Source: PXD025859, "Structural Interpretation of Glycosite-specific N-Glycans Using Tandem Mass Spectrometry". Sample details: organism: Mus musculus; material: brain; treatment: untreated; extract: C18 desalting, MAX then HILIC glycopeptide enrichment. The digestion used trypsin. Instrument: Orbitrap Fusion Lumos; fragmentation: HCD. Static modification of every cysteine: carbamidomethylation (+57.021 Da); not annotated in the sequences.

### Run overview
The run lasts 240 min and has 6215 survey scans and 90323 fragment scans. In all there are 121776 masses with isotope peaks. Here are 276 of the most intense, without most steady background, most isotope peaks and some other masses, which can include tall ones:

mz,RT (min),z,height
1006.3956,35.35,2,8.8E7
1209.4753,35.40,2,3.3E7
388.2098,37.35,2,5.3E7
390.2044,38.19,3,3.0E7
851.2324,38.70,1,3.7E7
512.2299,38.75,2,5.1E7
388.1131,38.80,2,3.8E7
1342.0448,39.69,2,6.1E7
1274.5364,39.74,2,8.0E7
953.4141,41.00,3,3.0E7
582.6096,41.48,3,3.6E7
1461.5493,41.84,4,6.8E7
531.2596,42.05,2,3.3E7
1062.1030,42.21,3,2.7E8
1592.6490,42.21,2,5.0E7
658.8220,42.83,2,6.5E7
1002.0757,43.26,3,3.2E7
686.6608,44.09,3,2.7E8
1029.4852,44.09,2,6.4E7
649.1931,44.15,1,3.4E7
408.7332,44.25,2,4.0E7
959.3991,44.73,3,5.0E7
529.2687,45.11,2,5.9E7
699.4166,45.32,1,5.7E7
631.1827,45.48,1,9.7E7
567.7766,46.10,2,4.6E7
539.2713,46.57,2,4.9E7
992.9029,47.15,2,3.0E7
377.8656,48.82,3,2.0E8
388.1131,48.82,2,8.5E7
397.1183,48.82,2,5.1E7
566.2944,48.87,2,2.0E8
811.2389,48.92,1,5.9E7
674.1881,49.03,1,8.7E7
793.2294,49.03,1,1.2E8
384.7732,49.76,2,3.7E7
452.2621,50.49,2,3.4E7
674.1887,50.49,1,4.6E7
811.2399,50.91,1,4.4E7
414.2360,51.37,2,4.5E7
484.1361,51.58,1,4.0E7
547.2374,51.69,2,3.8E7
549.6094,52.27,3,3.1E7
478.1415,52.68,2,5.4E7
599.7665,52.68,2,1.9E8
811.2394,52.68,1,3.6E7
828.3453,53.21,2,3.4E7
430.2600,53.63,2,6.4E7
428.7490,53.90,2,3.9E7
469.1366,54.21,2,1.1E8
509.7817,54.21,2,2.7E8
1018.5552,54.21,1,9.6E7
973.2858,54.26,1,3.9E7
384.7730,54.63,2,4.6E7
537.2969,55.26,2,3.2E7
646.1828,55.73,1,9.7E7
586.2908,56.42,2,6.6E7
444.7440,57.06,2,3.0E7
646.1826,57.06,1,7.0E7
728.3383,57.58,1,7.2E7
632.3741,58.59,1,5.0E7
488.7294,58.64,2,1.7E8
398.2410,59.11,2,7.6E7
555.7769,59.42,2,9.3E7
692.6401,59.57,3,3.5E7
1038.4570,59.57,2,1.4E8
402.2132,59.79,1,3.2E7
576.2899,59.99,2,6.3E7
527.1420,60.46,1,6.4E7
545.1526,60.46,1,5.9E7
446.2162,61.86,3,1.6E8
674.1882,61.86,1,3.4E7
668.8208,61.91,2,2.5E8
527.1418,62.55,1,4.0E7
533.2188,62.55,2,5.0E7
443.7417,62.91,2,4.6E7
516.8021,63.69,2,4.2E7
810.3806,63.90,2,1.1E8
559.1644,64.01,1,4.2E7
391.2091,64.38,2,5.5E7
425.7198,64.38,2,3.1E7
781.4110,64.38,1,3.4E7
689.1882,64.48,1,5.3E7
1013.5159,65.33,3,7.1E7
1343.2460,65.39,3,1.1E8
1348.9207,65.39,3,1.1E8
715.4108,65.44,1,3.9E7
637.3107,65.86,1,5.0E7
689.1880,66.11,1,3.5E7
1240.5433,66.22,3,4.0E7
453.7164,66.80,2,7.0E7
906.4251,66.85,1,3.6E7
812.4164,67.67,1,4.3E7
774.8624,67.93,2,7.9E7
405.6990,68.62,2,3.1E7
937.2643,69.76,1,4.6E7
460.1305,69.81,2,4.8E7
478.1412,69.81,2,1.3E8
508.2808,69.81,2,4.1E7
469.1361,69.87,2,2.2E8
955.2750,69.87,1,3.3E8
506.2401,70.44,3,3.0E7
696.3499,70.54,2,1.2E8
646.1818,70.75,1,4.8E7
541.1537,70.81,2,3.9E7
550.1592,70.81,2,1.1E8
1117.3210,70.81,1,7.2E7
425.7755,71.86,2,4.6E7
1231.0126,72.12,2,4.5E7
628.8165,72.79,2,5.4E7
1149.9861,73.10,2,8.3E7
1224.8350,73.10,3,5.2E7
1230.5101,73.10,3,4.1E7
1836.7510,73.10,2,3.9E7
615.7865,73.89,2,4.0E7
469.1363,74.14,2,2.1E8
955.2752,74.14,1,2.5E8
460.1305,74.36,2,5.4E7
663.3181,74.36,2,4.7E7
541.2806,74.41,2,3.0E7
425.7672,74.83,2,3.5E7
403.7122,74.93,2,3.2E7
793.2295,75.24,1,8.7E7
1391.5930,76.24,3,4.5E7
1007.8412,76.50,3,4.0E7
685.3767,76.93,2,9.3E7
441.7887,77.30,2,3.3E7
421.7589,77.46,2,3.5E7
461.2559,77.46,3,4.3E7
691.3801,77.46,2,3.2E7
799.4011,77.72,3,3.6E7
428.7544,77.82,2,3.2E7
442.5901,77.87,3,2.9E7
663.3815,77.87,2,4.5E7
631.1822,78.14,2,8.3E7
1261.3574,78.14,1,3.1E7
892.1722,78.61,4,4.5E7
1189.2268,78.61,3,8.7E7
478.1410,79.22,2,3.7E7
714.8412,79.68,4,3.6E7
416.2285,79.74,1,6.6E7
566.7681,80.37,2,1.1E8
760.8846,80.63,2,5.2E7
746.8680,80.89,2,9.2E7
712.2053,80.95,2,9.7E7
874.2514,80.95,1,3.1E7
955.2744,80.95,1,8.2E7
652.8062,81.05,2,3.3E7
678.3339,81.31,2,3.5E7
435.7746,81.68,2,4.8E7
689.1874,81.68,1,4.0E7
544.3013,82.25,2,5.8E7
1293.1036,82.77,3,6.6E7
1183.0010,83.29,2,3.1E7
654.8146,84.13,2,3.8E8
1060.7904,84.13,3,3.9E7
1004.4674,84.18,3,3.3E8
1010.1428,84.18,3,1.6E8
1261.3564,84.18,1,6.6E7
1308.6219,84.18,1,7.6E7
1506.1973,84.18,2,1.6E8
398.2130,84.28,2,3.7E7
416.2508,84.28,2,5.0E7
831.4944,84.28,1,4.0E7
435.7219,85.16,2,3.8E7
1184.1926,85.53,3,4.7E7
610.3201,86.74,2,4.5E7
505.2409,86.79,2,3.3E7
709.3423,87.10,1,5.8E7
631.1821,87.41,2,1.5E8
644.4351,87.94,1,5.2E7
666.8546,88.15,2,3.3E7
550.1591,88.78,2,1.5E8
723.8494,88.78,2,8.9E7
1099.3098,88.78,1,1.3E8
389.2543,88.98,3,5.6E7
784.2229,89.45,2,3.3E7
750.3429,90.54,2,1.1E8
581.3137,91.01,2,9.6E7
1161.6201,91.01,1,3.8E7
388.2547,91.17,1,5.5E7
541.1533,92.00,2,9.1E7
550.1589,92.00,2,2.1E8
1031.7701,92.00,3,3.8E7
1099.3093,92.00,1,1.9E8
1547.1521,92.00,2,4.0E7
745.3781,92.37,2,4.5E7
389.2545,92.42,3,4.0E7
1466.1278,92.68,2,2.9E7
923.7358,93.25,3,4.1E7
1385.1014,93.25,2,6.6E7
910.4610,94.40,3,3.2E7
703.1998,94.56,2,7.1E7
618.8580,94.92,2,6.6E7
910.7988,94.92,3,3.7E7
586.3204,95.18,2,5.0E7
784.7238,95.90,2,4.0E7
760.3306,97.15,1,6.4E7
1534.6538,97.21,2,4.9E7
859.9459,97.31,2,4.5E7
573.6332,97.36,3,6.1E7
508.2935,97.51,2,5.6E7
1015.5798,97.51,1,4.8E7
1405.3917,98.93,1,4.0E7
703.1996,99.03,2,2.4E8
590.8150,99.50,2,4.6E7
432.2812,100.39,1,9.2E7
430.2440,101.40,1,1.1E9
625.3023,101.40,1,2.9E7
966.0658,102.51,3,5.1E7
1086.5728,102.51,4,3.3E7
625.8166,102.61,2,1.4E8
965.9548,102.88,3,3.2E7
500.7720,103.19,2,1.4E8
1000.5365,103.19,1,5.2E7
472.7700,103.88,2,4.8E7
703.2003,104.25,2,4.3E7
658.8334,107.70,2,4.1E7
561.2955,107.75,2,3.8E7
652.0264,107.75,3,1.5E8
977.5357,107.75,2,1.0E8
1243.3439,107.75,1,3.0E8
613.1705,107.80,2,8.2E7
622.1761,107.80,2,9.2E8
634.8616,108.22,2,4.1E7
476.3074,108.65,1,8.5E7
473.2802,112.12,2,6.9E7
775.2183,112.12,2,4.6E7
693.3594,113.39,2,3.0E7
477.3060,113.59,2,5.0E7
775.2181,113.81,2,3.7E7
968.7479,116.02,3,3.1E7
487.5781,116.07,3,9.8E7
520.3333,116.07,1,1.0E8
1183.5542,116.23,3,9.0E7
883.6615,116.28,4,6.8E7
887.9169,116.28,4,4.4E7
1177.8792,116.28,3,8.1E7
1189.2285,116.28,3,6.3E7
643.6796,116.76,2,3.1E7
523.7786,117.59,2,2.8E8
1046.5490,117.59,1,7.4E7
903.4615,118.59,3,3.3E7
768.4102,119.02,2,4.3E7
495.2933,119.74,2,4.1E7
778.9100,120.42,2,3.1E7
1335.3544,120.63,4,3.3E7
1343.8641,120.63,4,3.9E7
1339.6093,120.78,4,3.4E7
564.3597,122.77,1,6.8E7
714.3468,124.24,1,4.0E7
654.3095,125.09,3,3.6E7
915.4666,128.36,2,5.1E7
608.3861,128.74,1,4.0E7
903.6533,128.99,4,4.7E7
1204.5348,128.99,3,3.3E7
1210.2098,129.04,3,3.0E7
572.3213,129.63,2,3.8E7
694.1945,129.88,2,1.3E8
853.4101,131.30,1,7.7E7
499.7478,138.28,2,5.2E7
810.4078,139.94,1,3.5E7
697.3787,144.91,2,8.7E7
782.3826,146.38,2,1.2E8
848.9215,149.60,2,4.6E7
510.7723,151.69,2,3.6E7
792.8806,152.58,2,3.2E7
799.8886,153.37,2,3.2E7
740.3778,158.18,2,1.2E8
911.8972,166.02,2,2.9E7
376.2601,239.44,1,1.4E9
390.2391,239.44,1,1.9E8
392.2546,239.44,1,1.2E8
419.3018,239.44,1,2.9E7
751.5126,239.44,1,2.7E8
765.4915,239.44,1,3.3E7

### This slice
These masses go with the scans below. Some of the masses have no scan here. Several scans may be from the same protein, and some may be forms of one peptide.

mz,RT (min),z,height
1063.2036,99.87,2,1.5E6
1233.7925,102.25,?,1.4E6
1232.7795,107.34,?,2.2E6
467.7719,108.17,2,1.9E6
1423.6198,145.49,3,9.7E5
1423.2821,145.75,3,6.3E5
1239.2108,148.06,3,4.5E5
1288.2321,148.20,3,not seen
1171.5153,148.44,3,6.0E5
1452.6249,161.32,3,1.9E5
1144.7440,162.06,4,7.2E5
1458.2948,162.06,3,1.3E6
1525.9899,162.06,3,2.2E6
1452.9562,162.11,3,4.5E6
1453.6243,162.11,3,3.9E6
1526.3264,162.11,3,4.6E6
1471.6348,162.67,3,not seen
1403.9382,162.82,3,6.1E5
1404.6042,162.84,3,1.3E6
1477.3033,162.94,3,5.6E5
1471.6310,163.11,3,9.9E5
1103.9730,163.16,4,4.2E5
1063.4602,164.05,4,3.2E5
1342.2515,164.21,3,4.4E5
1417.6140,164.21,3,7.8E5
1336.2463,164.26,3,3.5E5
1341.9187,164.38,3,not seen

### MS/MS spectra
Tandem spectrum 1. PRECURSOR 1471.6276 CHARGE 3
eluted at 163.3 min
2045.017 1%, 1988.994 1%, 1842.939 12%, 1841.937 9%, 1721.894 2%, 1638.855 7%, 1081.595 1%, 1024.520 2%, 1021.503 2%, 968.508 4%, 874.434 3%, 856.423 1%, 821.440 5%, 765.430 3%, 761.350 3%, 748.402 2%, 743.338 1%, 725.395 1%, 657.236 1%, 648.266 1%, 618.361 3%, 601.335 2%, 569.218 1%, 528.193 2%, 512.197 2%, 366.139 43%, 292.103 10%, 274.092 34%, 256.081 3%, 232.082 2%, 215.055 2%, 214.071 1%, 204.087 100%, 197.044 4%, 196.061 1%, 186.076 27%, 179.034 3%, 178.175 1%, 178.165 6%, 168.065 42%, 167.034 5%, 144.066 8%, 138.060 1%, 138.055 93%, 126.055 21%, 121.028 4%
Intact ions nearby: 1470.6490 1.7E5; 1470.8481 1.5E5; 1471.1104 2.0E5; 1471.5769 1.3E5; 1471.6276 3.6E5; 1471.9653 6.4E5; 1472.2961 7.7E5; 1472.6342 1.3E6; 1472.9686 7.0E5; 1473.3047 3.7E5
Peak labels:
618.361: y5
765.430: y6 +F
648.266: b6
761.350: b7 +L
874.434: b8 +I
1021.503: b9 +F
601.335: y5-17
748.402: y6-17
743.338: b7-18
856.423: b8-18
138.055: HexNAc fragment oxonium
144.066: HexNAc fragment oxonium
168.065: HexNAc-2H2O oxonium
186.076: HexNAc-H2O oxonium
204.087: HexNAc oxonium
274.092: NeuAc-H2O oxonium
292.103: NeuAc oxonium
366.139: HexHexNAc oxonium
512.197: HexHexNAcFuc oxonium
528.193: Hex2HexNAc oxonium
657.236: HexHexNAcNeuAc oxonium
1638.855: Y0
1841.937: Y1
2045.017: Y2
1842.939: Y1 iso1
Sequences that fit:
1) MTQESALIFPFLNK plus an N-glycan near 2774 Da; its composition is open, probability 90%

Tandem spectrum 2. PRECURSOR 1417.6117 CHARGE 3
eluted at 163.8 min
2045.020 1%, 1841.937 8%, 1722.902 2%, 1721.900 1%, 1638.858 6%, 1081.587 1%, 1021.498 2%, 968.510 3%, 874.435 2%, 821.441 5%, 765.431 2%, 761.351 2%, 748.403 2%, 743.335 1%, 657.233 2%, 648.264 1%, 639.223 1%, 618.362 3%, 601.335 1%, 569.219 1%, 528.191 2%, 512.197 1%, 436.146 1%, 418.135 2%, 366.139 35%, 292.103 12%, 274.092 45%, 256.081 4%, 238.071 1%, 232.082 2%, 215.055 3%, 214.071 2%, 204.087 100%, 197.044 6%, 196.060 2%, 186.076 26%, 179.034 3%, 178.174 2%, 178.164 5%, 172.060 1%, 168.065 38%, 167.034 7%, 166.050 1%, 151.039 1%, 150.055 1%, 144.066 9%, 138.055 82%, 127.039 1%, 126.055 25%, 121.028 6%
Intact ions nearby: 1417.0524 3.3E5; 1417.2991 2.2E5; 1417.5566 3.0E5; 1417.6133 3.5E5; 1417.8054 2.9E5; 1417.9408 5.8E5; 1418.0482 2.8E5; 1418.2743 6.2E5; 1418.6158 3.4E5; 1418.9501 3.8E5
Peak labels:
618.362: y5
765.431: y6 +F
648.264: b6
761.351: b7 +L
874.435: b8 +I
1021.498: b9 +F
601.335: y5-17
748.403: y6-17
743.335: b7-18
138.055: HexNAc fragment oxonium
144.066: HexNAc fragment oxonium
168.065: HexNAc-2H2O oxonium
186.076: HexNAc-H2O oxonium
204.087: HexNAc oxonium
274.092: NeuAc-H2O oxonium
292.103: NeuAc oxonium
366.139: HexHexNAc oxonium
512.197: HexHexNAcFuc oxonium
528.191: Hex2HexNAc oxonium
657.233: HexHexNAcNeuAc oxonium
1638.858: Y0
1841.937: Y1
2045.020: Y2
Sequences that fit:
1) MTQESALIFPFLNK, glycosylated (about 2612 Da of glycan, composition uncertain), probability 90%

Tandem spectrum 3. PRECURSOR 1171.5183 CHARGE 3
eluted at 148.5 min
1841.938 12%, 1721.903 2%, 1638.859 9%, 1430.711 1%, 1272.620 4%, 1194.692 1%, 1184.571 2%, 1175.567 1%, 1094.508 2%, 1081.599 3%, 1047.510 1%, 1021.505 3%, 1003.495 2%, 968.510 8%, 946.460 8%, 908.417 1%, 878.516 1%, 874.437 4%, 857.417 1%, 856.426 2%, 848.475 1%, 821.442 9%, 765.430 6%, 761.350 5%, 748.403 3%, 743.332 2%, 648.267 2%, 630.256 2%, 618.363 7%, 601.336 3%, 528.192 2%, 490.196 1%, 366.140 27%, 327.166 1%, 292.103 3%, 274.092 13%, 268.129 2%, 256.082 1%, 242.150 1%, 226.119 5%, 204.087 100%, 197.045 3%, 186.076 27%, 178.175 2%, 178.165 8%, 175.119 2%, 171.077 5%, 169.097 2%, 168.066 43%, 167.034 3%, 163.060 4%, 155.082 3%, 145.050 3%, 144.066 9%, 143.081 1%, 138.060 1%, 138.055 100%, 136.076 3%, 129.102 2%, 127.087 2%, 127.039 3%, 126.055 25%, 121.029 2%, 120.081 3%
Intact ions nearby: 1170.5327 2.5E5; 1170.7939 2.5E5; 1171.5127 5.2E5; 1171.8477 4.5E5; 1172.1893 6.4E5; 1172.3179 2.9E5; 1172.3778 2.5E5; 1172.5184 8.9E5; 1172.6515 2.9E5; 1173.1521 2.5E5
Peak labels:
618.363: y5
765.430: y6 +F
878.516: y7 +I
490.196: b4
648.267: b6 +SA
761.350: b7 +L
874.437: b8 +I
1021.505: b9 +F
129.102: y1-18
601.336: y5-17
748.403: y6-17
630.256: b6-18
856.426: b8-18
857.417: b8-17
1003.495: b9-18
138.055: HexNAc fragment oxonium
144.066: HexNAc fragment oxonium
168.066: HexNAc-2H2O oxonium
186.076: HexNAc-H2O oxonium
204.087: HexNAc oxonium
366.140: HexHexNAc oxonium
528.192: Hex2HexNAc oxonium
1638.859: Y0
1841.938: Y1
120.081: F immonium
Sequences that fit:
1) MTQESALIFPFLNK carrying about 1874 Da of N-glycan of unsettled composition, probability 90%

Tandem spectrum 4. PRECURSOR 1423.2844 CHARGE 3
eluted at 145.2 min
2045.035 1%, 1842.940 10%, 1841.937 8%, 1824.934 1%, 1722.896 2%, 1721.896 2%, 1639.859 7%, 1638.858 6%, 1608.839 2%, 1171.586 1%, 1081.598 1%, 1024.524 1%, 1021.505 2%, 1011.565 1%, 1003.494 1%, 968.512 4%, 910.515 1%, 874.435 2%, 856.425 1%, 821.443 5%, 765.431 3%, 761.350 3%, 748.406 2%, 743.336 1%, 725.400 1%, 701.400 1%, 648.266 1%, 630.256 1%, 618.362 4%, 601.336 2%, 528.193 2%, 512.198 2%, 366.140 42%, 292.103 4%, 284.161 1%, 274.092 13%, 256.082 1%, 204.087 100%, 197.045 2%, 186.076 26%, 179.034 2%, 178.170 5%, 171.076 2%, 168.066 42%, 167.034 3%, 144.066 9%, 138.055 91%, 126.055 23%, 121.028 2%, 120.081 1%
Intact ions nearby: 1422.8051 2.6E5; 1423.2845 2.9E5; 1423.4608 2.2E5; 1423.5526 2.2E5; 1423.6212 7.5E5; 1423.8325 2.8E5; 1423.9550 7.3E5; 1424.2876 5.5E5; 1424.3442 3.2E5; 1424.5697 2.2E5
Peak labels:
618.362: y5
765.431: y6 +F
648.266: b6
761.350: b7 +L
874.435: b8 +I
1021.505: b9 +F
601.336: y5-17
748.406: y6-17
630.256: b6-18
743.336: b7-18
856.425: b8-18
1003.494: b9-18
138.055: HexNAc fragment oxonium
144.066: HexNAc fragment oxonium
168.066: HexNAc-2H2O oxonium
186.076: HexNAc-H2O oxonium
204.087: HexNAc oxonium
366.140: HexHexNAc oxonium
512.198: HexHexNAcFuc oxonium
528.193: Hex2HexNAc oxonium
1638.858: Y0
1841.937: Y1
120.081: F immonium
1639.859: Y0 iso1
1842.940: Y1 iso1
Sequences that fit:
1) MTQESALIFPFLNK carrying about 2629 Da of N-glycan of unsettled composition, probability 90%

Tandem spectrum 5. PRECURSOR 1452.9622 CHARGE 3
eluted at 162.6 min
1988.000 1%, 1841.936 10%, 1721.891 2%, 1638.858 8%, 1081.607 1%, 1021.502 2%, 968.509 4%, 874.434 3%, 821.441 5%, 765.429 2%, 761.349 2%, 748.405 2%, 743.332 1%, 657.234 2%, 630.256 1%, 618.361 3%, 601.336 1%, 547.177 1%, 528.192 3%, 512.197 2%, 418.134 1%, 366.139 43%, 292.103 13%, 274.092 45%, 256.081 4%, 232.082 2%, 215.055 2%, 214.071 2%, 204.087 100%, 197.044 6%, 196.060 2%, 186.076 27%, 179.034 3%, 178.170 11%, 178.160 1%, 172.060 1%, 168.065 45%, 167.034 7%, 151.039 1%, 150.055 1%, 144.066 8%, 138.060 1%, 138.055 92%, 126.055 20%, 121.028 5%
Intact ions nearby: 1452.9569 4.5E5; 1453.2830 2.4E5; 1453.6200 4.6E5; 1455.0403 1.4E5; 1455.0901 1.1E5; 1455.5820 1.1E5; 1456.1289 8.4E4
Peak labels:
618.361: y5
765.429: y6 +F
761.349: b7
874.434: b8 +I
1021.502: b9 +F
601.336: y5-17
748.405: y6-17
630.256: b6-18
743.332: b7-18
138.055: HexNAc fragment oxonium
144.066: HexNAc fragment oxonium
168.065: HexNAc-2H2O oxonium
186.076: HexNAc-H2O oxonium
204.087: HexNAc oxonium
366.139: HexHexNAc oxonium
528.192: Hex2HexNAc oxonium
1638.858: Y0
1841.936: Y1
Sequences that fit:
1) MTQESALIFPFLNK carrying about 2718 Da of N-glycan of unsettled composition, probability 90%

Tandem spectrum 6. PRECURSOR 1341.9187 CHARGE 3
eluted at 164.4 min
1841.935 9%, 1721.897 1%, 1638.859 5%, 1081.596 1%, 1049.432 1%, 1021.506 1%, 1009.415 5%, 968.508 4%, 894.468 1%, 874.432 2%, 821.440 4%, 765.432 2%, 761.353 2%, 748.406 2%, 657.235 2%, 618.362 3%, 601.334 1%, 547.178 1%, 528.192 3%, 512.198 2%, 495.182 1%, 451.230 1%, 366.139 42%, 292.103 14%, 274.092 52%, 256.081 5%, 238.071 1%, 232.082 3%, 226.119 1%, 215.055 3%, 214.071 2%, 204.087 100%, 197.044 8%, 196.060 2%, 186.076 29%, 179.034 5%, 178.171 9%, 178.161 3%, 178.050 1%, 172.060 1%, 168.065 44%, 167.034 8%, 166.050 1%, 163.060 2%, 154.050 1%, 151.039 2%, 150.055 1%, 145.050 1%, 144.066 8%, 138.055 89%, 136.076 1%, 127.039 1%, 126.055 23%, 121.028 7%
Peak labels:
618.362: y5
765.432: y6 +F
761.353: b7
874.432: b8 +I
1021.506: b9 +F
601.334: y5-17
748.406: y6-17
138.055: HexNAc fragment oxonium
144.066: HexNAc fragment oxonium
168.065: HexNAc-2H2O oxonium
186.076: HexNAc-H2O oxonium
204.087: HexNAc oxonium
366.139: HexHexNAc oxonium
512.198: HexHexNAcFuc oxonium
528.192: Hex2HexNAc oxonium
1638.859: Y0
1841.935: Y1
Sequences that fit:
1) MTQESALIFPFLNK carrying about 2385 Da of N-glycan of unsettled composition, probability 90%

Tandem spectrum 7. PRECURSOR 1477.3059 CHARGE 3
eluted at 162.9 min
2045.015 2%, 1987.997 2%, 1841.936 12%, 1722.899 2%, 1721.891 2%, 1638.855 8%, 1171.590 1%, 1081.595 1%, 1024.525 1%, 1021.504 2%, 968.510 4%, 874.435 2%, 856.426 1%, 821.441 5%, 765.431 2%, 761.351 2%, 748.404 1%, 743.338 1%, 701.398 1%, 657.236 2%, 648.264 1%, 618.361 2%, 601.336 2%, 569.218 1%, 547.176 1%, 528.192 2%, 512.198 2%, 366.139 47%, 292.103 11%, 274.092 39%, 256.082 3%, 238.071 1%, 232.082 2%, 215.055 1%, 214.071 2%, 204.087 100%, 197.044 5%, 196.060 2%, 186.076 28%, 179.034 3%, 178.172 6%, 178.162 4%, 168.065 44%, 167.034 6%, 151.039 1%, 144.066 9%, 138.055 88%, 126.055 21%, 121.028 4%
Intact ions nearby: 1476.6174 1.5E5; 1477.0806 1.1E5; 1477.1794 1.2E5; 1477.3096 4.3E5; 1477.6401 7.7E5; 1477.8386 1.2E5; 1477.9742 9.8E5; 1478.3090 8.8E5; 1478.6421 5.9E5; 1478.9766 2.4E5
Peak labels:
618.361: y5
765.431: y6 +F
648.264: b6
761.351: b7 +L
874.435: b8 +I
1021.504: b9 +F
601.336: y5-17
748.404: y6-17
743.338: b7-18
856.426: b8-18
138.055: HexNAc fragment oxonium
144.066: HexNAc fragment oxonium
168.065: HexNAc-2H2O oxonium
186.076: HexNAc-H2O oxonium
204.087: HexNAc oxonium
366.139: HexHexNAc oxonium
512.198: HexHexNAcFuc oxonium
528.192: Hex2HexNAc oxonium
1638.855: Y0
1841.936: Y1
1987.997: Y1+Fuc
2045.015: Y2
Sequences that fit:
1) MTQESALIFPFLNK, glycosylated (about 2791 Da of glycan, composition uncertain), probability 90%

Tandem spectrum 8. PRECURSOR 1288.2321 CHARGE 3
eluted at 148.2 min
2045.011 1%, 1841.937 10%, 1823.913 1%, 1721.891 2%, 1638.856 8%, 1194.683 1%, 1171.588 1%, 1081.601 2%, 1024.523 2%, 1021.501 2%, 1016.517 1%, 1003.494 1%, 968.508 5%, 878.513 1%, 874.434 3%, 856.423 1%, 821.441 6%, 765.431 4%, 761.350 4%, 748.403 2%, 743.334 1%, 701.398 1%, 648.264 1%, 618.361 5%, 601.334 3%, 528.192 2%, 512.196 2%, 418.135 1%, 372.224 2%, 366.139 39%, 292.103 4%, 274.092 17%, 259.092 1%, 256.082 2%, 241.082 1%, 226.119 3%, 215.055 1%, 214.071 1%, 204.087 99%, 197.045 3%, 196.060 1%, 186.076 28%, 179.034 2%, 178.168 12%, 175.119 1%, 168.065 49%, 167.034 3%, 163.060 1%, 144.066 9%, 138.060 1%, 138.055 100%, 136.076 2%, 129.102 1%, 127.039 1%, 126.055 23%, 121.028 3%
Peak labels:
618.361: y5
765.431: y6 +F
878.513: y7 +I
648.264: b6
761.350: b7 +L
874.434: b8 +I
1021.501: b9 +F
129.102: y1-18
601.334: y5-17
748.403: y6-17
743.334: b7-18
856.423: b8-18
1003.494: b9-18
138.055: HexNAc fragment oxonium
144.066: HexNAc fragment oxonium
168.065: HexNAc-2H2O oxonium
186.076: HexNAc-H2O oxonium
204.087: HexNAc oxonium
366.139: HexHexNAc oxonium
512.196: HexHexNAcFuc oxonium
528.192: Hex2HexNAc oxonium
1638.856: Y0
1841.937: Y1
2045.011: Y2
Sequences that fit:
1) MTQESALIFPFLNK carrying about 2223 Da of N-glycan of unsettled composition, taking the precursor as the M+1 isotope peak, probability 90%

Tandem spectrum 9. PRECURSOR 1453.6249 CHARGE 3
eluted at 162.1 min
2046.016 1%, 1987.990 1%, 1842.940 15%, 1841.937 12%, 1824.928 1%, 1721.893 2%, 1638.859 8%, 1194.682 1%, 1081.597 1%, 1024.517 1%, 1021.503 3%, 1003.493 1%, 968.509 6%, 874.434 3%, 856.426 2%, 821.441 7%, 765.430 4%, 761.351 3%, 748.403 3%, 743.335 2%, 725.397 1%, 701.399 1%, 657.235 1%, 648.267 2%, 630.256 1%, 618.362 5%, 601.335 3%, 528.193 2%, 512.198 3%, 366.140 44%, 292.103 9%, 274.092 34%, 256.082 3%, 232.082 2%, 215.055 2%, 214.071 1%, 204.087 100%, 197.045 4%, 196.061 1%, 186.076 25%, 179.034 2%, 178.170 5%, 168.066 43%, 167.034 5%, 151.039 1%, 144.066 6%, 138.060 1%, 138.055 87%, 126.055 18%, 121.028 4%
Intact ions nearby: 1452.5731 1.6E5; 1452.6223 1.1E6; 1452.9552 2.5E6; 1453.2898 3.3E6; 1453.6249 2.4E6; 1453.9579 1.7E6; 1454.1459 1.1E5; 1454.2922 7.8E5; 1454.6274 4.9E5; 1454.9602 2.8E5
Peak labels:
618.362: y5
765.430: y6 +F
648.267: b6
761.351: b7 +L
874.434: b8 +I
1021.503: b9 +F
601.335: y5-17
748.403: y6-17
630.256: b6-18
743.335: b7-18
856.426: b8-18
1003.493: b9-18
138.055: HexNAc fragment oxonium
144.066: HexNAc fragment oxonium
168.066: HexNAc-2H2O oxonium
186.076: HexNAc-H2O oxonium
204.087: HexNAc oxonium
366.140: HexHexNAc oxonium
528.193: Hex2HexNAc oxonium
1638.859: Y0
1841.937: Y1
1842.940: Y1 iso1
Sequences that fit:
1) MTQESALIFPFLNK with an N-glycan of about 2718 Da, composition not settled, taking the precursor as the M+2 isotope peak, probability 90%

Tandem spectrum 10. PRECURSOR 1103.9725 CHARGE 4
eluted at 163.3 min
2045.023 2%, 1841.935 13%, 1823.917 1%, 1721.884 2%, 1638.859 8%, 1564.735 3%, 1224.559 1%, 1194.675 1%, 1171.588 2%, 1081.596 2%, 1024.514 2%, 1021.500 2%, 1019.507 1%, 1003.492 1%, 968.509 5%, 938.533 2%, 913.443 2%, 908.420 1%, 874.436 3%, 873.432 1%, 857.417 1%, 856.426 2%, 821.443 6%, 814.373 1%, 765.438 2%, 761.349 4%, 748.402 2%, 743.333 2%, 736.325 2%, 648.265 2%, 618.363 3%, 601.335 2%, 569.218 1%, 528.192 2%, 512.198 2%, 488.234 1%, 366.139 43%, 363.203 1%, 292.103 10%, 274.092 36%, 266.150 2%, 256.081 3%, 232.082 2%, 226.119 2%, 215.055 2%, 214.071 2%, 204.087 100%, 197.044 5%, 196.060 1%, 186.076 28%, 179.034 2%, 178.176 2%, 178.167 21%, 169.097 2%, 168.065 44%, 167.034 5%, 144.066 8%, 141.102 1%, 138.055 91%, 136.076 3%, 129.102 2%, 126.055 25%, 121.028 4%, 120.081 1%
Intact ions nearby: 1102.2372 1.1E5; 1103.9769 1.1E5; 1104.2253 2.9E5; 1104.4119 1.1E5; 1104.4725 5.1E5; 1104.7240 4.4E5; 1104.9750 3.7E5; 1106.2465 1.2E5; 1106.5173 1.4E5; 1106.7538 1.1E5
Peak labels:
618.363: y5
765.438: y6 +F
648.265: b6
761.349: b7 +L
874.436: b8 +I
1021.500: b9 +F
129.102: y1-18
601.335: y5-17
748.402: y6-17
743.333: b7-18
856.426: b8-18
857.417: b8-17
1003.492: b9-18
138.055: HexNAc fragment oxonium
144.066: HexNAc fragment oxonium
168.065: HexNAc-2H2O oxonium
186.076: HexNAc-H2O oxonium
204.087: HexNAc oxonium
274.092: NeuAc-H2O oxonium
292.103: NeuAc oxonium
366.139: HexHexNAc oxonium
512.198: HexHexNAcFuc oxonium
528.192: Hex2HexNAc oxonium
1638.859: Y0
1841.935: Y1
2045.023: Y2
120.081: F immonium
Sequences that fit:
1) MTQESALIFPFLNK, glycosylated (about 2774 Da of glycan, composition uncertain), probability 90%

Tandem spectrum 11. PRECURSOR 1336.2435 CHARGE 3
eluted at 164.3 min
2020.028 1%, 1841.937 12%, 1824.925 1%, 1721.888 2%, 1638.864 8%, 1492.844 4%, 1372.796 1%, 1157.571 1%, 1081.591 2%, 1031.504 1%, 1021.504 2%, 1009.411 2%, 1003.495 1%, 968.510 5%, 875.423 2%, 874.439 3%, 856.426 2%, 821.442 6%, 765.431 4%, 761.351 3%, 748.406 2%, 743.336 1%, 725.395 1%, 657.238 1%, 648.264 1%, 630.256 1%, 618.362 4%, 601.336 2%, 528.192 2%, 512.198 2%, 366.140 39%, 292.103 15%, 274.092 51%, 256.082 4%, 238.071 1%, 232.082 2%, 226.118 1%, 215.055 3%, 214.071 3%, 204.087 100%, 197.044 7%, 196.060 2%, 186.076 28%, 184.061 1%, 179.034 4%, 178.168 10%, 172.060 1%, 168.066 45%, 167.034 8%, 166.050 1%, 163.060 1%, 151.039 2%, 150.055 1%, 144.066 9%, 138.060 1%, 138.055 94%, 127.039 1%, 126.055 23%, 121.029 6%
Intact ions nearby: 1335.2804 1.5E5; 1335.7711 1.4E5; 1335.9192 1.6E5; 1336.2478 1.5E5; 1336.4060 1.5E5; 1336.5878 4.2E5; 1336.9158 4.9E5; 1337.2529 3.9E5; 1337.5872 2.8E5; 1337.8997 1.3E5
Peak labels:
618.362: y5
765.431: y6 +F
648.264: b6
761.351: b7 +L
874.439: b8 +I
1021.504: b9 +F
601.336: y5-17
748.406: y6-17
630.256: b6-18
743.336: b7-18
856.426: b8-18
1003.495: b9-18
138.055: HexNAc fragment oxonium
144.066: HexNAc fragment oxonium
168.066: HexNAc-2H2O oxonium
186.076: HexNAc-H2O oxonium
204.087: HexNAc oxonium
274.092: NeuAc-H2O oxonium
292.103: NeuAc oxonium
366.140: HexHexNAc oxonium
512.198: HexHexNAcFuc oxonium
528.192: Hex2HexNAc oxonium
657.238: HexHexNAcNeuAc oxonium
1638.864: Y0
1841.937: Y1
Sequences that fit:
1) MTQESALIFPFLNK, glycosylated (about 2368 Da of glycan, composition uncertain), probability 90%

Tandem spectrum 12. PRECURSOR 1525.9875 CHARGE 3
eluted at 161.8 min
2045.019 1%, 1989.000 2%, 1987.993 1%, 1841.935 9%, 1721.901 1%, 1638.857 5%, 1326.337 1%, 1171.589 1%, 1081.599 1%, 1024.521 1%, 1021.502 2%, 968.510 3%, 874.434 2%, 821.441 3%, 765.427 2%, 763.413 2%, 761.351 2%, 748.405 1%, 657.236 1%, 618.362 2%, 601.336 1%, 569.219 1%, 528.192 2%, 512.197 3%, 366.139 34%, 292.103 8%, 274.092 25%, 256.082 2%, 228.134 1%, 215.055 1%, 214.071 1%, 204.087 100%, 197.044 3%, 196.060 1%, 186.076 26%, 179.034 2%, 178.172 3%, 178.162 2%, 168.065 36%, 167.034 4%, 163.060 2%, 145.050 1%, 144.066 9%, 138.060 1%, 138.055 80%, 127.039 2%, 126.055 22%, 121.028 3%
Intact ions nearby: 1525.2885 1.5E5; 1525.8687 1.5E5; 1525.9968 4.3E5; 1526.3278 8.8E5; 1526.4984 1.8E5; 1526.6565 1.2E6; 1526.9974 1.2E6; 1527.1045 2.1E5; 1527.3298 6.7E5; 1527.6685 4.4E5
Peak labels:
618.362: y5
765.427: y6 +F
761.351: b7
874.434: b8 +I
1021.502: b9 +F
601.336: y5-17
748.405: y6-17
138.055: HexNAc fragment oxonium
144.066: HexNAc fragment oxonium
168.065: HexNAc-2H2O oxonium
186.076: HexNAc-H2O oxonium
204.087: HexNAc oxonium
274.092: NeuAc-H2O oxonium
292.103: NeuAc oxonium
366.139: HexHexNAc oxonium
512.197: HexHexNAcFuc oxonium
528.192: Hex2HexNAc oxonium
657.236: HexHexNAcNeuAc oxonium
1638.857: Y0
1841.935: Y1
1987.993: Y1+Fuc
2045.019: Y2
228.134: int. LN
1989.000: Y1+Fuc iso1
Sequences that fit:
1) MTQESALIFPFLNK with an N-glycan of about 2936 Da, composition not settled, taking the precursor as the M+1 isotope peak, probability 90%

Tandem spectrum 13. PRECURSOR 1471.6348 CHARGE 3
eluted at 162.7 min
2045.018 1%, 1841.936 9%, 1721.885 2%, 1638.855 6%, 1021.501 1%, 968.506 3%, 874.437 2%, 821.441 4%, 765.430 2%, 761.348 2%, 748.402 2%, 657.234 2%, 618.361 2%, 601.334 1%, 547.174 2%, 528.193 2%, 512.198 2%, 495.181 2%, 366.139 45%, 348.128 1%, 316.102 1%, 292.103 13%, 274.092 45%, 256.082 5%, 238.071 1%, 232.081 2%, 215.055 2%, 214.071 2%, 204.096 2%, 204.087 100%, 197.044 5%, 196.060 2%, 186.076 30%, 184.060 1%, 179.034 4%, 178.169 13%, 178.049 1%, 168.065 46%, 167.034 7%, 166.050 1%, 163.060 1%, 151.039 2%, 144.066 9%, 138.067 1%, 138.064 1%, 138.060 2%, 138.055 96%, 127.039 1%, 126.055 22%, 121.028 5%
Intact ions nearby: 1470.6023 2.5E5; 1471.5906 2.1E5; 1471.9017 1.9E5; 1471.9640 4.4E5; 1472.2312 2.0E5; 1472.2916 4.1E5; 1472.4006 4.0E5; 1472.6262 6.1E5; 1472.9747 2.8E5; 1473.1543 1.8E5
Peak labels:
618.361: y5
765.430: y6 +F
761.348: b7
874.437: b8 +I
1021.501: b9 +F
601.334: y5-17
748.402: y6-17
138.055: HexNAc fragment oxonium
144.066: HexNAc fragment oxonium
168.065: HexNAc-2H2O oxonium
186.076: HexNAc-H2O oxonium
204.087: HexNAc oxonium
274.092: NeuAc-H2O oxonium
292.103: NeuAc oxonium
366.139: HexHexNAc oxonium
512.198: HexHexNAcFuc oxonium
528.193: Hex2HexNAc oxonium
657.234: HexHexNAcNeuAc oxonium
1638.855: Y0
1841.936: Y1
2045.018: Y2
Sequences that fit:
1) MTQESALIFPFLNK with an N-glycan of about 2774 Da, composition not settled, probability 90%

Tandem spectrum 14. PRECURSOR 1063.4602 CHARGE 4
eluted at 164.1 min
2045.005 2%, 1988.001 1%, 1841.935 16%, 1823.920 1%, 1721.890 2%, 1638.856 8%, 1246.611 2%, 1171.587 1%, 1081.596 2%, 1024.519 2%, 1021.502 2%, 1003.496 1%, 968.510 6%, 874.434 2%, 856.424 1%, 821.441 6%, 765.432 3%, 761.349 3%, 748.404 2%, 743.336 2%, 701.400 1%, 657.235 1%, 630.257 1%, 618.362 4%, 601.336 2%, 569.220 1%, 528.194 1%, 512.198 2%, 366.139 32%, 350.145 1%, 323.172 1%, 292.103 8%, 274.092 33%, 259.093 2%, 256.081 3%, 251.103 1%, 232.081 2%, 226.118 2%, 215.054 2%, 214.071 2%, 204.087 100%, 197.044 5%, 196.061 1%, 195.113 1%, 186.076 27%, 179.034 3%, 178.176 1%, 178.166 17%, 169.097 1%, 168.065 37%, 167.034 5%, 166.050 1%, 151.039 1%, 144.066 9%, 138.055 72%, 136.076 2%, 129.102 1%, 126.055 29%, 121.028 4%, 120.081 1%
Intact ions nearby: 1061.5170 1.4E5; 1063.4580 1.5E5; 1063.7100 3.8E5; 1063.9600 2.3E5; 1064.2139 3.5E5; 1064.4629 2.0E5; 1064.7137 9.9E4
Peak labels:
618.362: y5
765.432: y6 +F
761.349: b7
874.434: b8 +I
1021.502: b9 +F
129.102: y1-18
601.336: y5-17
748.404: y6-17
630.257: b6-18
743.336: b7-18
856.424: b8-18
1003.496: b9-18
138.055: HexNAc fragment oxonium
144.066: HexNAc fragment oxonium
168.065: HexNAc-2H2O oxonium
186.076: HexNAc-H2O oxonium
204.087: HexNAc oxonium
274.092: NeuAc-H2O oxonium
292.103: NeuAc oxonium
366.139: HexHexNAc oxonium
512.198: HexHexNAcFuc oxonium
528.194: Hex2HexNAc oxonium
657.235: HexHexNAcNeuAc oxonium
1638.856: Y0
1841.935: Y1
1988.001: Y1+Fuc
2045.005: Y2
120.081: F immonium
Sequences that fit:
1) MTQESALIFPFLNK carrying about 2612 Da of N-glycan of unsettled composition, probability 90%

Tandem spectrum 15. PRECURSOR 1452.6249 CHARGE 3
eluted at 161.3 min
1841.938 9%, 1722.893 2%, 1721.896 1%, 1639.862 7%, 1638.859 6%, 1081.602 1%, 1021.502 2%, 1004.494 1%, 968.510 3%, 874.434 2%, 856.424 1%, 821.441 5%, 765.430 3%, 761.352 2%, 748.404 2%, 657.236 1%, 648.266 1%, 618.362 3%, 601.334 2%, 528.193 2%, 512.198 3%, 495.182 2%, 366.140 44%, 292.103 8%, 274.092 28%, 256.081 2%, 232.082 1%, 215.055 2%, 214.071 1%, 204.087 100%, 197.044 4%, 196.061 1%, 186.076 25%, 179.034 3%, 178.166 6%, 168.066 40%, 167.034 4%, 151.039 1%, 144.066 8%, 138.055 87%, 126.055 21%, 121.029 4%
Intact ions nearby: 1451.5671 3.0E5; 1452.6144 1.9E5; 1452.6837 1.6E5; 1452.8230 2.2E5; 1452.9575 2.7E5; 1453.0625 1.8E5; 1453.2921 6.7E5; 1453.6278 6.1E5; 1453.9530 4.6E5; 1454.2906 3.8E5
Peak labels:
618.362: y5
765.430: y6 +F
648.266: b6
761.352: b7 +L
874.434: b8 +I
1021.502: b9 +F
601.334: y5-17
748.404: y6-17
856.424: b8-18
138.055: HexNAc fragment oxonium
144.066: HexNAc fragment oxonium
168.066: HexNAc-2H2O oxonium
186.076: HexNAc-H2O oxonium
204.087: HexNAc oxonium
274.092: NeuAc-H2O oxonium
292.103: NeuAc oxonium
366.140: HexHexNAc oxonium
512.198: HexHexNAcFuc oxonium
528.193: Hex2HexNAc oxonium
657.236: HexHexNAcNeuAc oxonium
1638.859: Y0
1841.938: Y1
1639.862: Y0 iso1
Sequences that fit:
1) MTQESALIFPFLNK, glycosylated (about 2717 Da of glycan, composition uncertain), probability 90%

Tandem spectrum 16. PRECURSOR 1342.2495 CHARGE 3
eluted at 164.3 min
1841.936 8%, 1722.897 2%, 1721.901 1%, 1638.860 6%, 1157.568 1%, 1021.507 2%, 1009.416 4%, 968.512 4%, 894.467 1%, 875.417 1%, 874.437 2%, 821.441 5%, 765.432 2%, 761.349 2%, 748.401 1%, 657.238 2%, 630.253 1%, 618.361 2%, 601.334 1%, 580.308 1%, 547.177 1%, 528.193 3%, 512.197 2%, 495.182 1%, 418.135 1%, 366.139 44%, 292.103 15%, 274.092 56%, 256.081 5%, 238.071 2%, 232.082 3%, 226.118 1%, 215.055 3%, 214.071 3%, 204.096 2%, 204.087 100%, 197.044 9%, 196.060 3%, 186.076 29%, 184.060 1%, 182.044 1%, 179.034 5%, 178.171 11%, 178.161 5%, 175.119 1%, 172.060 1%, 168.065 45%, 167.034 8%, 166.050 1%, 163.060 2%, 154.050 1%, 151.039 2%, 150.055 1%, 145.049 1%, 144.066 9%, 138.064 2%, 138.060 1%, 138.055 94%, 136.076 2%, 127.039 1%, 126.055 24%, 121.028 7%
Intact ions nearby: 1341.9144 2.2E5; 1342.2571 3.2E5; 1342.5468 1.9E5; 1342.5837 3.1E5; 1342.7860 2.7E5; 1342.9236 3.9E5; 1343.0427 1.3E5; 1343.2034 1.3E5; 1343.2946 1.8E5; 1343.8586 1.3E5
Peak labels:
618.361: y5
765.432: y6 +F
761.349: b7
874.437: b8 +I
1021.507: b9 +F
601.334: y5-17
748.401: y6-17
630.253: b6-18
138.055: HexNAc fragment oxonium
144.066: HexNAc fragment oxonium
168.065: HexNAc-2H2O oxonium
186.076: HexNAc-H2O oxonium
204.087: HexNAc oxonium
366.139: HexHexNAc oxonium
512.197: HexHexNAcFuc oxonium
528.193: Hex2HexNAc oxonium
1638.860: Y0
1841.936: Y1
Sequences that fit:
1) MTQESALIFPFLNK carrying about 2385 Da of N-glycan of unsettled composition, taking the precursor as the M+1 isotope peak, probability 90%

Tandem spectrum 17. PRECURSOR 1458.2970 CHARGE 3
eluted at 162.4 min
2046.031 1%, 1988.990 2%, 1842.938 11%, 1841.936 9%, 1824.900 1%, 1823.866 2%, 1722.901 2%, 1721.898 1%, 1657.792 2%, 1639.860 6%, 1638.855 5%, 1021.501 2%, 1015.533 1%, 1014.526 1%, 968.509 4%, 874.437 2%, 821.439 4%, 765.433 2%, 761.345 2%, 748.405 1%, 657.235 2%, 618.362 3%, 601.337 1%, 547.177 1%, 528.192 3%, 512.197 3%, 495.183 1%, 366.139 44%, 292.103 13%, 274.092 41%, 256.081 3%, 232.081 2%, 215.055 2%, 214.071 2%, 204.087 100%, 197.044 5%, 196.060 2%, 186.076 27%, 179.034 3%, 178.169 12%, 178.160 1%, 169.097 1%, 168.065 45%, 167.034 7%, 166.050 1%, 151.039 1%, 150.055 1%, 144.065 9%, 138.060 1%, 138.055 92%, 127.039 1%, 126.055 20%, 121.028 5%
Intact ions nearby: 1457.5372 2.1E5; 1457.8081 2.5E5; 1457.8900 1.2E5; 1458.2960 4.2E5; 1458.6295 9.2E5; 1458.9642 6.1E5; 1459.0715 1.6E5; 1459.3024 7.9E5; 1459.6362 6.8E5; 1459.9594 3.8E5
Peak labels:
618.362: y5
765.433: y6 +F
761.345: b7
874.437: b8 +I
1021.501: b9 +F
601.337: y5-17
748.405: y6-17
138.055: HexNAc fragment oxonium
144.065: HexNAc fragment oxonium
168.065: HexNAc-2H2O oxonium
186.076: HexNAc-H2O oxonium
204.087: HexNAc oxonium
274.092: NeuAc-H2O oxonium
292.103: NeuAc oxonium
366.139: HexHexNAc oxonium
512.197: HexHexNAcFuc oxonium
528.192: Hex2HexNAc oxonium
657.235: HexHexNAcNeuAc oxonium
1638.855: Y0
1841.936: Y1
1639.860: Y0 iso1
1842.938: Y1 iso1
Sequences that fit:
1) MTQESALIFPFLNK carrying about 2733 Da of N-glycan of unsettled composition, taking the precursor as the M+1 isotope peak, probability 90%

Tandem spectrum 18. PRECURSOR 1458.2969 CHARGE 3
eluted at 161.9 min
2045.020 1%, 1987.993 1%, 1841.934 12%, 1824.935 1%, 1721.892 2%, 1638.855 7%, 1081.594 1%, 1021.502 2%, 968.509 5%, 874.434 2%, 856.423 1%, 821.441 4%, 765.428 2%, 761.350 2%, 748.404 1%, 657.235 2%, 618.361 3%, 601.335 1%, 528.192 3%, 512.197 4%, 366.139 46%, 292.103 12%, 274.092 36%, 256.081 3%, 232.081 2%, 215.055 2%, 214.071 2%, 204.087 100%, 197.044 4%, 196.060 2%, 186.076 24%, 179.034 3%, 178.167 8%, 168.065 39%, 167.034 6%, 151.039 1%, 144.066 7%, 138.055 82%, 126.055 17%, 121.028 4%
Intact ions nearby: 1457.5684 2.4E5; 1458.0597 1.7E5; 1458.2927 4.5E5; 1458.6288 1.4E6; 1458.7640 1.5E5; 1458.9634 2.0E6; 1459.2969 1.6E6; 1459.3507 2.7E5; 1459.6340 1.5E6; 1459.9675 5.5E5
Peak labels:
618.361: y5
765.428: y6 +F
761.350: b7
874.434: b8 +I
1021.502: b9 +F
601.335: y5-17
748.404: y6-17
856.423: b8-18
138.055: HexNAc fragment oxonium
144.066: HexNAc fragment oxonium
168.065: HexNAc-2H2O oxonium
186.076: HexNAc-H2O oxonium
204.087: HexNAc oxonium
274.092: NeuAc-H2O oxonium
292.103: NeuAc oxonium
366.139: HexHexNAc oxonium
512.197: HexHexNAcFuc oxonium
528.192: Hex2HexNAc oxonium
657.235: HexHexNAcNeuAc oxonium
1638.855: Y0
1841.934: Y1
1987.993: Y1+Fuc
2045.020: Y2
Sequences that fit:
1) MTQESALIFPFLNK plus an N-glycan near 2733 Da; its composition is open, taking the precursor as the M+1 isotope peak, probability 90%

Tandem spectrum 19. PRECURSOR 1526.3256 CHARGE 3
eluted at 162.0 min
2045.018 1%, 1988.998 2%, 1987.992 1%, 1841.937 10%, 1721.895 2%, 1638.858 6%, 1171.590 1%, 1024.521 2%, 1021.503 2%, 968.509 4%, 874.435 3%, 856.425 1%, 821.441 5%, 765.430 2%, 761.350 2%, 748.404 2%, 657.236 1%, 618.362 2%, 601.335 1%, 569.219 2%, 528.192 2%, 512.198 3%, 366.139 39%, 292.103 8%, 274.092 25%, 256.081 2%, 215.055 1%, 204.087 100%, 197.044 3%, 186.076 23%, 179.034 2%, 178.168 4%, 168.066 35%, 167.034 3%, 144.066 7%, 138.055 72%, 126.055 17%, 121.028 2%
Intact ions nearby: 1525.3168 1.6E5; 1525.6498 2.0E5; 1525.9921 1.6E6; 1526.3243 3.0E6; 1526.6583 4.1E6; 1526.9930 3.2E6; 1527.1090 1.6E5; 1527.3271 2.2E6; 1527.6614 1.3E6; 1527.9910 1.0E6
Peak labels:
618.362: y5
765.430: y6 +F
761.350: b7
874.435: b8 +I
1021.503: b9 +F
601.335: y5-17
748.404: y6-17
856.425: b8-18
138.055: HexNAc fragment oxonium
144.066: HexNAc fragment oxonium
168.066: HexNAc-2H2O oxonium
186.076: HexNAc-H2O oxonium
204.087: HexNAc oxonium
274.092: NeuAc-H2O oxonium
292.103: NeuAc oxonium
366.139: HexHexNAc oxonium
512.198: HexHexNAcFuc oxonium
528.192: Hex2HexNAc oxonium
657.236: HexHexNAcNeuAc oxonium
1638.858: Y0
1841.937: Y1
1987.992: Y1+Fuc
2045.018: Y2
1988.998: Y1+Fuc iso1
Sequences that fit:
1) MTQESALIFPFLNK carrying about 2936 Da of N-glycan of unsettled composition, taking the precursor as the M+2 isotope peak, probability 90%

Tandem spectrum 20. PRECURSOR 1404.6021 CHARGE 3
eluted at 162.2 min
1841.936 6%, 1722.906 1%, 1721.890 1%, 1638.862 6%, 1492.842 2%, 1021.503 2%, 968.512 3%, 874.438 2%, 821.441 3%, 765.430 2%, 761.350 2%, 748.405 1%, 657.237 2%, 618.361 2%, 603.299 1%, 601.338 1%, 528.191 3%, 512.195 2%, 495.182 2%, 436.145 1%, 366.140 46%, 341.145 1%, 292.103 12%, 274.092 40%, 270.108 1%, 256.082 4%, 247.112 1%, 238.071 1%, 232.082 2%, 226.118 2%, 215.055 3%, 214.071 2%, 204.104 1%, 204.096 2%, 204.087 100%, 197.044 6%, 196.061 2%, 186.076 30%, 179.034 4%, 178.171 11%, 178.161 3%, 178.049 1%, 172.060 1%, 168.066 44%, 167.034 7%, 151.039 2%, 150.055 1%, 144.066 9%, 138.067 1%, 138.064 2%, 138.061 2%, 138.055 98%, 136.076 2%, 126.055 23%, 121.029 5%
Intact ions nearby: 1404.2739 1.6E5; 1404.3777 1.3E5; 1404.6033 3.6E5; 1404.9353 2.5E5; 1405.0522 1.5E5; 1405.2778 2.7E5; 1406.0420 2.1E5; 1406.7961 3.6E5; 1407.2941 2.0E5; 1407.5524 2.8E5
Peak labels:
618.361: y5
765.430: y6 +F
761.350: b7
874.438: b8 +I
1021.503: b9 +F
601.338: y5-17
748.405: y6-17
138.055: HexNAc fragment oxonium
144.066: HexNAc fragment oxonium
168.066: HexNAc-2H2O oxonium
186.076: HexNAc-H2O oxonium
204.087: HexNAc oxonium
274.092: NeuAc-H2O oxonium
292.103: NeuAc oxonium
366.140: HexHexNAc oxonium
512.195: HexHexNAcFuc oxonium
528.191: Hex2HexNAc oxonium
657.237: HexHexNAcNeuAc oxonium
1638.862: Y0
1841.936: Y1
Sequences that fit:
1) MTQESALIFPFLNK with an N-glycan of about 2571 Da, composition not settled, taking the precursor as the M+2 isotope peak, probability 90%

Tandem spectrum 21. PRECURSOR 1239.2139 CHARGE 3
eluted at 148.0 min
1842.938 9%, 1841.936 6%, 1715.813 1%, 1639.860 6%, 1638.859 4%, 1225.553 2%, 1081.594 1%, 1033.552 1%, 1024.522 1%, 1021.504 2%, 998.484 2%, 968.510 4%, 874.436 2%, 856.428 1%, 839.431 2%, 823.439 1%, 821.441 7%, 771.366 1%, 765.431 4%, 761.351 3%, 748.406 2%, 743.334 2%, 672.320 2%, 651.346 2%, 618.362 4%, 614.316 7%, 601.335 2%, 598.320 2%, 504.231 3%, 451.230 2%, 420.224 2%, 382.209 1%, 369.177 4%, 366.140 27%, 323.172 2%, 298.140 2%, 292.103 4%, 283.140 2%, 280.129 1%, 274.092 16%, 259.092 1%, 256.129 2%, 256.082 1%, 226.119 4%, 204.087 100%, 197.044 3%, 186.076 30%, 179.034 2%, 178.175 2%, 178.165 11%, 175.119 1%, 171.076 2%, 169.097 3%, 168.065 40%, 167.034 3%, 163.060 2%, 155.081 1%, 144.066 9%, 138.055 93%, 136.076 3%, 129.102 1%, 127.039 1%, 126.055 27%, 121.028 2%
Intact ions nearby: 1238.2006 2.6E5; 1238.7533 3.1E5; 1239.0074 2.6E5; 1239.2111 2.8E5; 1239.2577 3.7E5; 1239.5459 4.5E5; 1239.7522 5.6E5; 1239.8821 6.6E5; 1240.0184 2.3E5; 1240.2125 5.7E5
Peak labels:
618.362: y5
765.431: y6 +F
761.351: b7
874.436: b8 +I
1021.504: b9 +F
129.102: y1-18
601.335: y5-17
748.406: y6-17
743.334: b7-18
856.428: b8-18
138.055: HexNAc fragment oxonium
144.066: HexNAc fragment oxonium
168.065: HexNAc-2H2O oxonium
186.076: HexNAc-H2O oxonium
204.087: HexNAc oxonium
366.140: HexHexNAc oxonium
1638.859: Y0
1841.936: Y1
1639.860: Y0 iso1
1842.938: Y1 iso1
Sequences that fit:
1) MTQESALIFPFLNK plus an N-glycan near 2077 Da; its composition is open, probability 90%

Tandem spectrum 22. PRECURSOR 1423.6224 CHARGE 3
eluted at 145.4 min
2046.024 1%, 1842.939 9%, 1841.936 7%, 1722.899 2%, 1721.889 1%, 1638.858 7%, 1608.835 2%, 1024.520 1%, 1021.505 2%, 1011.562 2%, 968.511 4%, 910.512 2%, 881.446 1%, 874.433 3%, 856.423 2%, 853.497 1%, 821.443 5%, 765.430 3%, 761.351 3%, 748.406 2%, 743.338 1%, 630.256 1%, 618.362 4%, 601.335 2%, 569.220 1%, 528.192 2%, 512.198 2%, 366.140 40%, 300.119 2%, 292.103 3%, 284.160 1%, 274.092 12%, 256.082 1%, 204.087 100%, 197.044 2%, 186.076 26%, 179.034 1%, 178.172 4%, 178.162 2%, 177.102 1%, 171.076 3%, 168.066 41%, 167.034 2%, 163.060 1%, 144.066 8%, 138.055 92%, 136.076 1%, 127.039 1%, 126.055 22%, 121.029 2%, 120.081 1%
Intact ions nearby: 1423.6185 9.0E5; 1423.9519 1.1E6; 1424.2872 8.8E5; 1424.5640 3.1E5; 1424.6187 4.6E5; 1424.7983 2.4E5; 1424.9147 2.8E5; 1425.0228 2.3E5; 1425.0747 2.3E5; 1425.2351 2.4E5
Peak labels:
618.362: y5
765.430: y6 +F
761.351: b7
874.433: b8 +I
1021.505: b9 +F
601.335: y5-17
748.406: y6-17
630.256: b6-18
743.338: b7-18
856.423: b8-18
138.055: HexNAc fragment oxonium
144.066: HexNAc fragment oxonium
168.066: HexNAc-2H2O oxonium
186.076: HexNAc-H2O oxonium
204.087: HexNAc oxonium
366.140: HexHexNAc oxonium
512.198: HexHexNAcFuc oxonium
528.192: Hex2HexNAc oxonium
1638.858: Y0
1841.936: Y1
120.081: F immonium
1842.939: Y1 iso1
Sequences that fit:
1) MTQESALIFPFLNK plus an N-glycan near 2629 Da; its composition is open, taking the precursor as the M+1 isotope peak, probability 90%

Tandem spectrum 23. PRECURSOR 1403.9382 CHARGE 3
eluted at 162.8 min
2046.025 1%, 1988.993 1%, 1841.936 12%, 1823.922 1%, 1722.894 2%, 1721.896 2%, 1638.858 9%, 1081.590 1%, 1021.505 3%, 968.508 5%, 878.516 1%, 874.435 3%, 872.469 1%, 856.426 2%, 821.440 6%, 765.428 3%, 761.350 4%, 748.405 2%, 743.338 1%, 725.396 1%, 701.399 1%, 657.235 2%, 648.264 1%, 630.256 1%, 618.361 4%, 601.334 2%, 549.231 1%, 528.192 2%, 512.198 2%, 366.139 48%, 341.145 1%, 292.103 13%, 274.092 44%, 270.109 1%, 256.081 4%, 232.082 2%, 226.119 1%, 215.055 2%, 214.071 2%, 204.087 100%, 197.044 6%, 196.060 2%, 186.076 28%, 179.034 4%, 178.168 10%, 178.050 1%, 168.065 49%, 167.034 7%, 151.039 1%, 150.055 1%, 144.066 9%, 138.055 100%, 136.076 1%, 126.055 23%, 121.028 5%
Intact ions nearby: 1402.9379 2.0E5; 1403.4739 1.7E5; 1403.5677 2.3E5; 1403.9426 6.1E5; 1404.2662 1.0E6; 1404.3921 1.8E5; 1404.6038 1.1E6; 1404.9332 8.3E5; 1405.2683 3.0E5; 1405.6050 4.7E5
Peak labels:
618.361: y5
765.428: y6 +F
878.516: y7 +I
648.264: b6
761.350: b7 +L
874.435: b8 +I
1021.505: b9 +F
601.334: y5-17
748.405: y6-17
630.256: b6-18
743.338: b7-18
856.426: b8-18
138.055: HexNAc fragment oxonium
144.066: HexNAc fragment oxonium
168.065: HexNAc-2H2O oxonium
186.076: HexNAc-H2O oxonium
204.087: HexNAc oxonium
274.092: NeuAc-H2O oxonium
292.103: NeuAc oxonium
366.139: HexHexNAc oxonium
512.198: HexHexNAcFuc oxonium
528.192: Hex2HexNAc oxonium
657.235: HexHexNAcNeuAc oxonium
1638.858: Y0
1841.936: Y1
Sequences that fit:
1) MTQESALIFPFLNK carrying about 2571 Da of N-glycan of unsettled composition, probability 90%

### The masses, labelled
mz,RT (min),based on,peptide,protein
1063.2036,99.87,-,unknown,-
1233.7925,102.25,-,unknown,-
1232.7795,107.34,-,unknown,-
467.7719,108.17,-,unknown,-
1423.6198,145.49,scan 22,"MTQESALIFPFLNK, glycosylated (about 2629 Da of glycan, composition uncertain), taking the precursor as the M+1 isotope peak",Cadm3
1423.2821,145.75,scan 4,MTQESALIFPFLNK plus an N-glycan near 2629 Da; its composition is open,Cadm3
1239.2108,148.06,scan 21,"MTQESALIFPFLNK, glycosylated (about 2077 Da of glycan, composition uncertain)",Cadm3
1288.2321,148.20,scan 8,"MTQESALIFPFLNK carrying about 2223 Da of N-glycan of unsettled composition, taking the precursor as the M+1 isotope peak",Cadm3
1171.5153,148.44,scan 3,"MTQESALIFPFLNK with an N-glycan of about 1874 Da, composition not settled",Cadm3
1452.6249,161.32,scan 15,"MTQESALIFPFLNK with an N-glycan of about 2717 Da, composition not settled",Cadm3
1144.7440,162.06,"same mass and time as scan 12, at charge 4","MTQESALIFPFLNK plus an N-glycan near 2936 Da; its composition is open, taking the precursor as the M+1 isotope peak",Cadm3
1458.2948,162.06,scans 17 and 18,"MTQESALIFPFLNK carrying about 2733 Da of N-glycan of unsettled composition, taking the precursor as the M+1 isotope peak",Cadm3
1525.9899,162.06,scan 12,"MTQESALIFPFLNK with an N-glycan of about 2936 Da, composition not settled, taking the precursor as the M+1 isotope peak",Cadm3
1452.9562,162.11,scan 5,"MTQESALIFPFLNK with an N-glycan of about 2718 Da, composition not settled",Cadm3
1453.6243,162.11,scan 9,"MTQESALIFPFLNK carrying about 2718 Da of N-glycan of unsettled composition, taking the precursor as the M+2 isotope peak",Cadm3
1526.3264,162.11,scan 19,"MTQESALIFPFLNK, glycosylated (about 2936 Da of glycan, composition uncertain), taking the precursor as the M+2 isotope peak",Cadm3
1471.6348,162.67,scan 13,"MTQESALIFPFLNK with an N-glycan of about 2774 Da, composition not settled",Cadm3
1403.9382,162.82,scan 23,MTQESALIFPFLNK plus an N-glycan near 2571 Da; its composition is open,Cadm3
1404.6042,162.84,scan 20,"MTQESALIFPFLNK carrying about 2571 Da of N-glycan of unsettled composition, taking the precursor as the M+2 isotope peak",Cadm3
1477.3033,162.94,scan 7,"MTQESALIFPFLNK with an N-glycan of about 2791 Da, composition not settled",Cadm3
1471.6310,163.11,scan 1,"MTQESALIFPFLNK with an N-glycan of about 2774 Da, composition not settled",Cadm3
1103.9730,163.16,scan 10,MTQESALIFPFLNK plus an N-glycan near 2774 Da; its composition is open,Cadm3
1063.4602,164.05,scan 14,MTQESALIFPFLNK plus an N-glycan near 2612 Da; its composition is open,Cadm3
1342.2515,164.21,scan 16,"MTQESALIFPFLNK with an N-glycan of about 2385 Da, composition not settled, taking the precursor as the M+1 isotope peak",Cadm3
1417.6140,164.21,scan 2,"MTQESALIFPFLNK with an N-glycan of about 2612 Da, composition not settled",Cadm3
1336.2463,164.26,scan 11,"MTQESALIFPFLNK, glycosylated (about 2368 Da of glycan, composition uncertain)",Cadm3
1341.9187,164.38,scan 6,"MTQESALIFPFLNK, glycosylated (about 2385 Da of glycan, composition uncertain)",Cadm3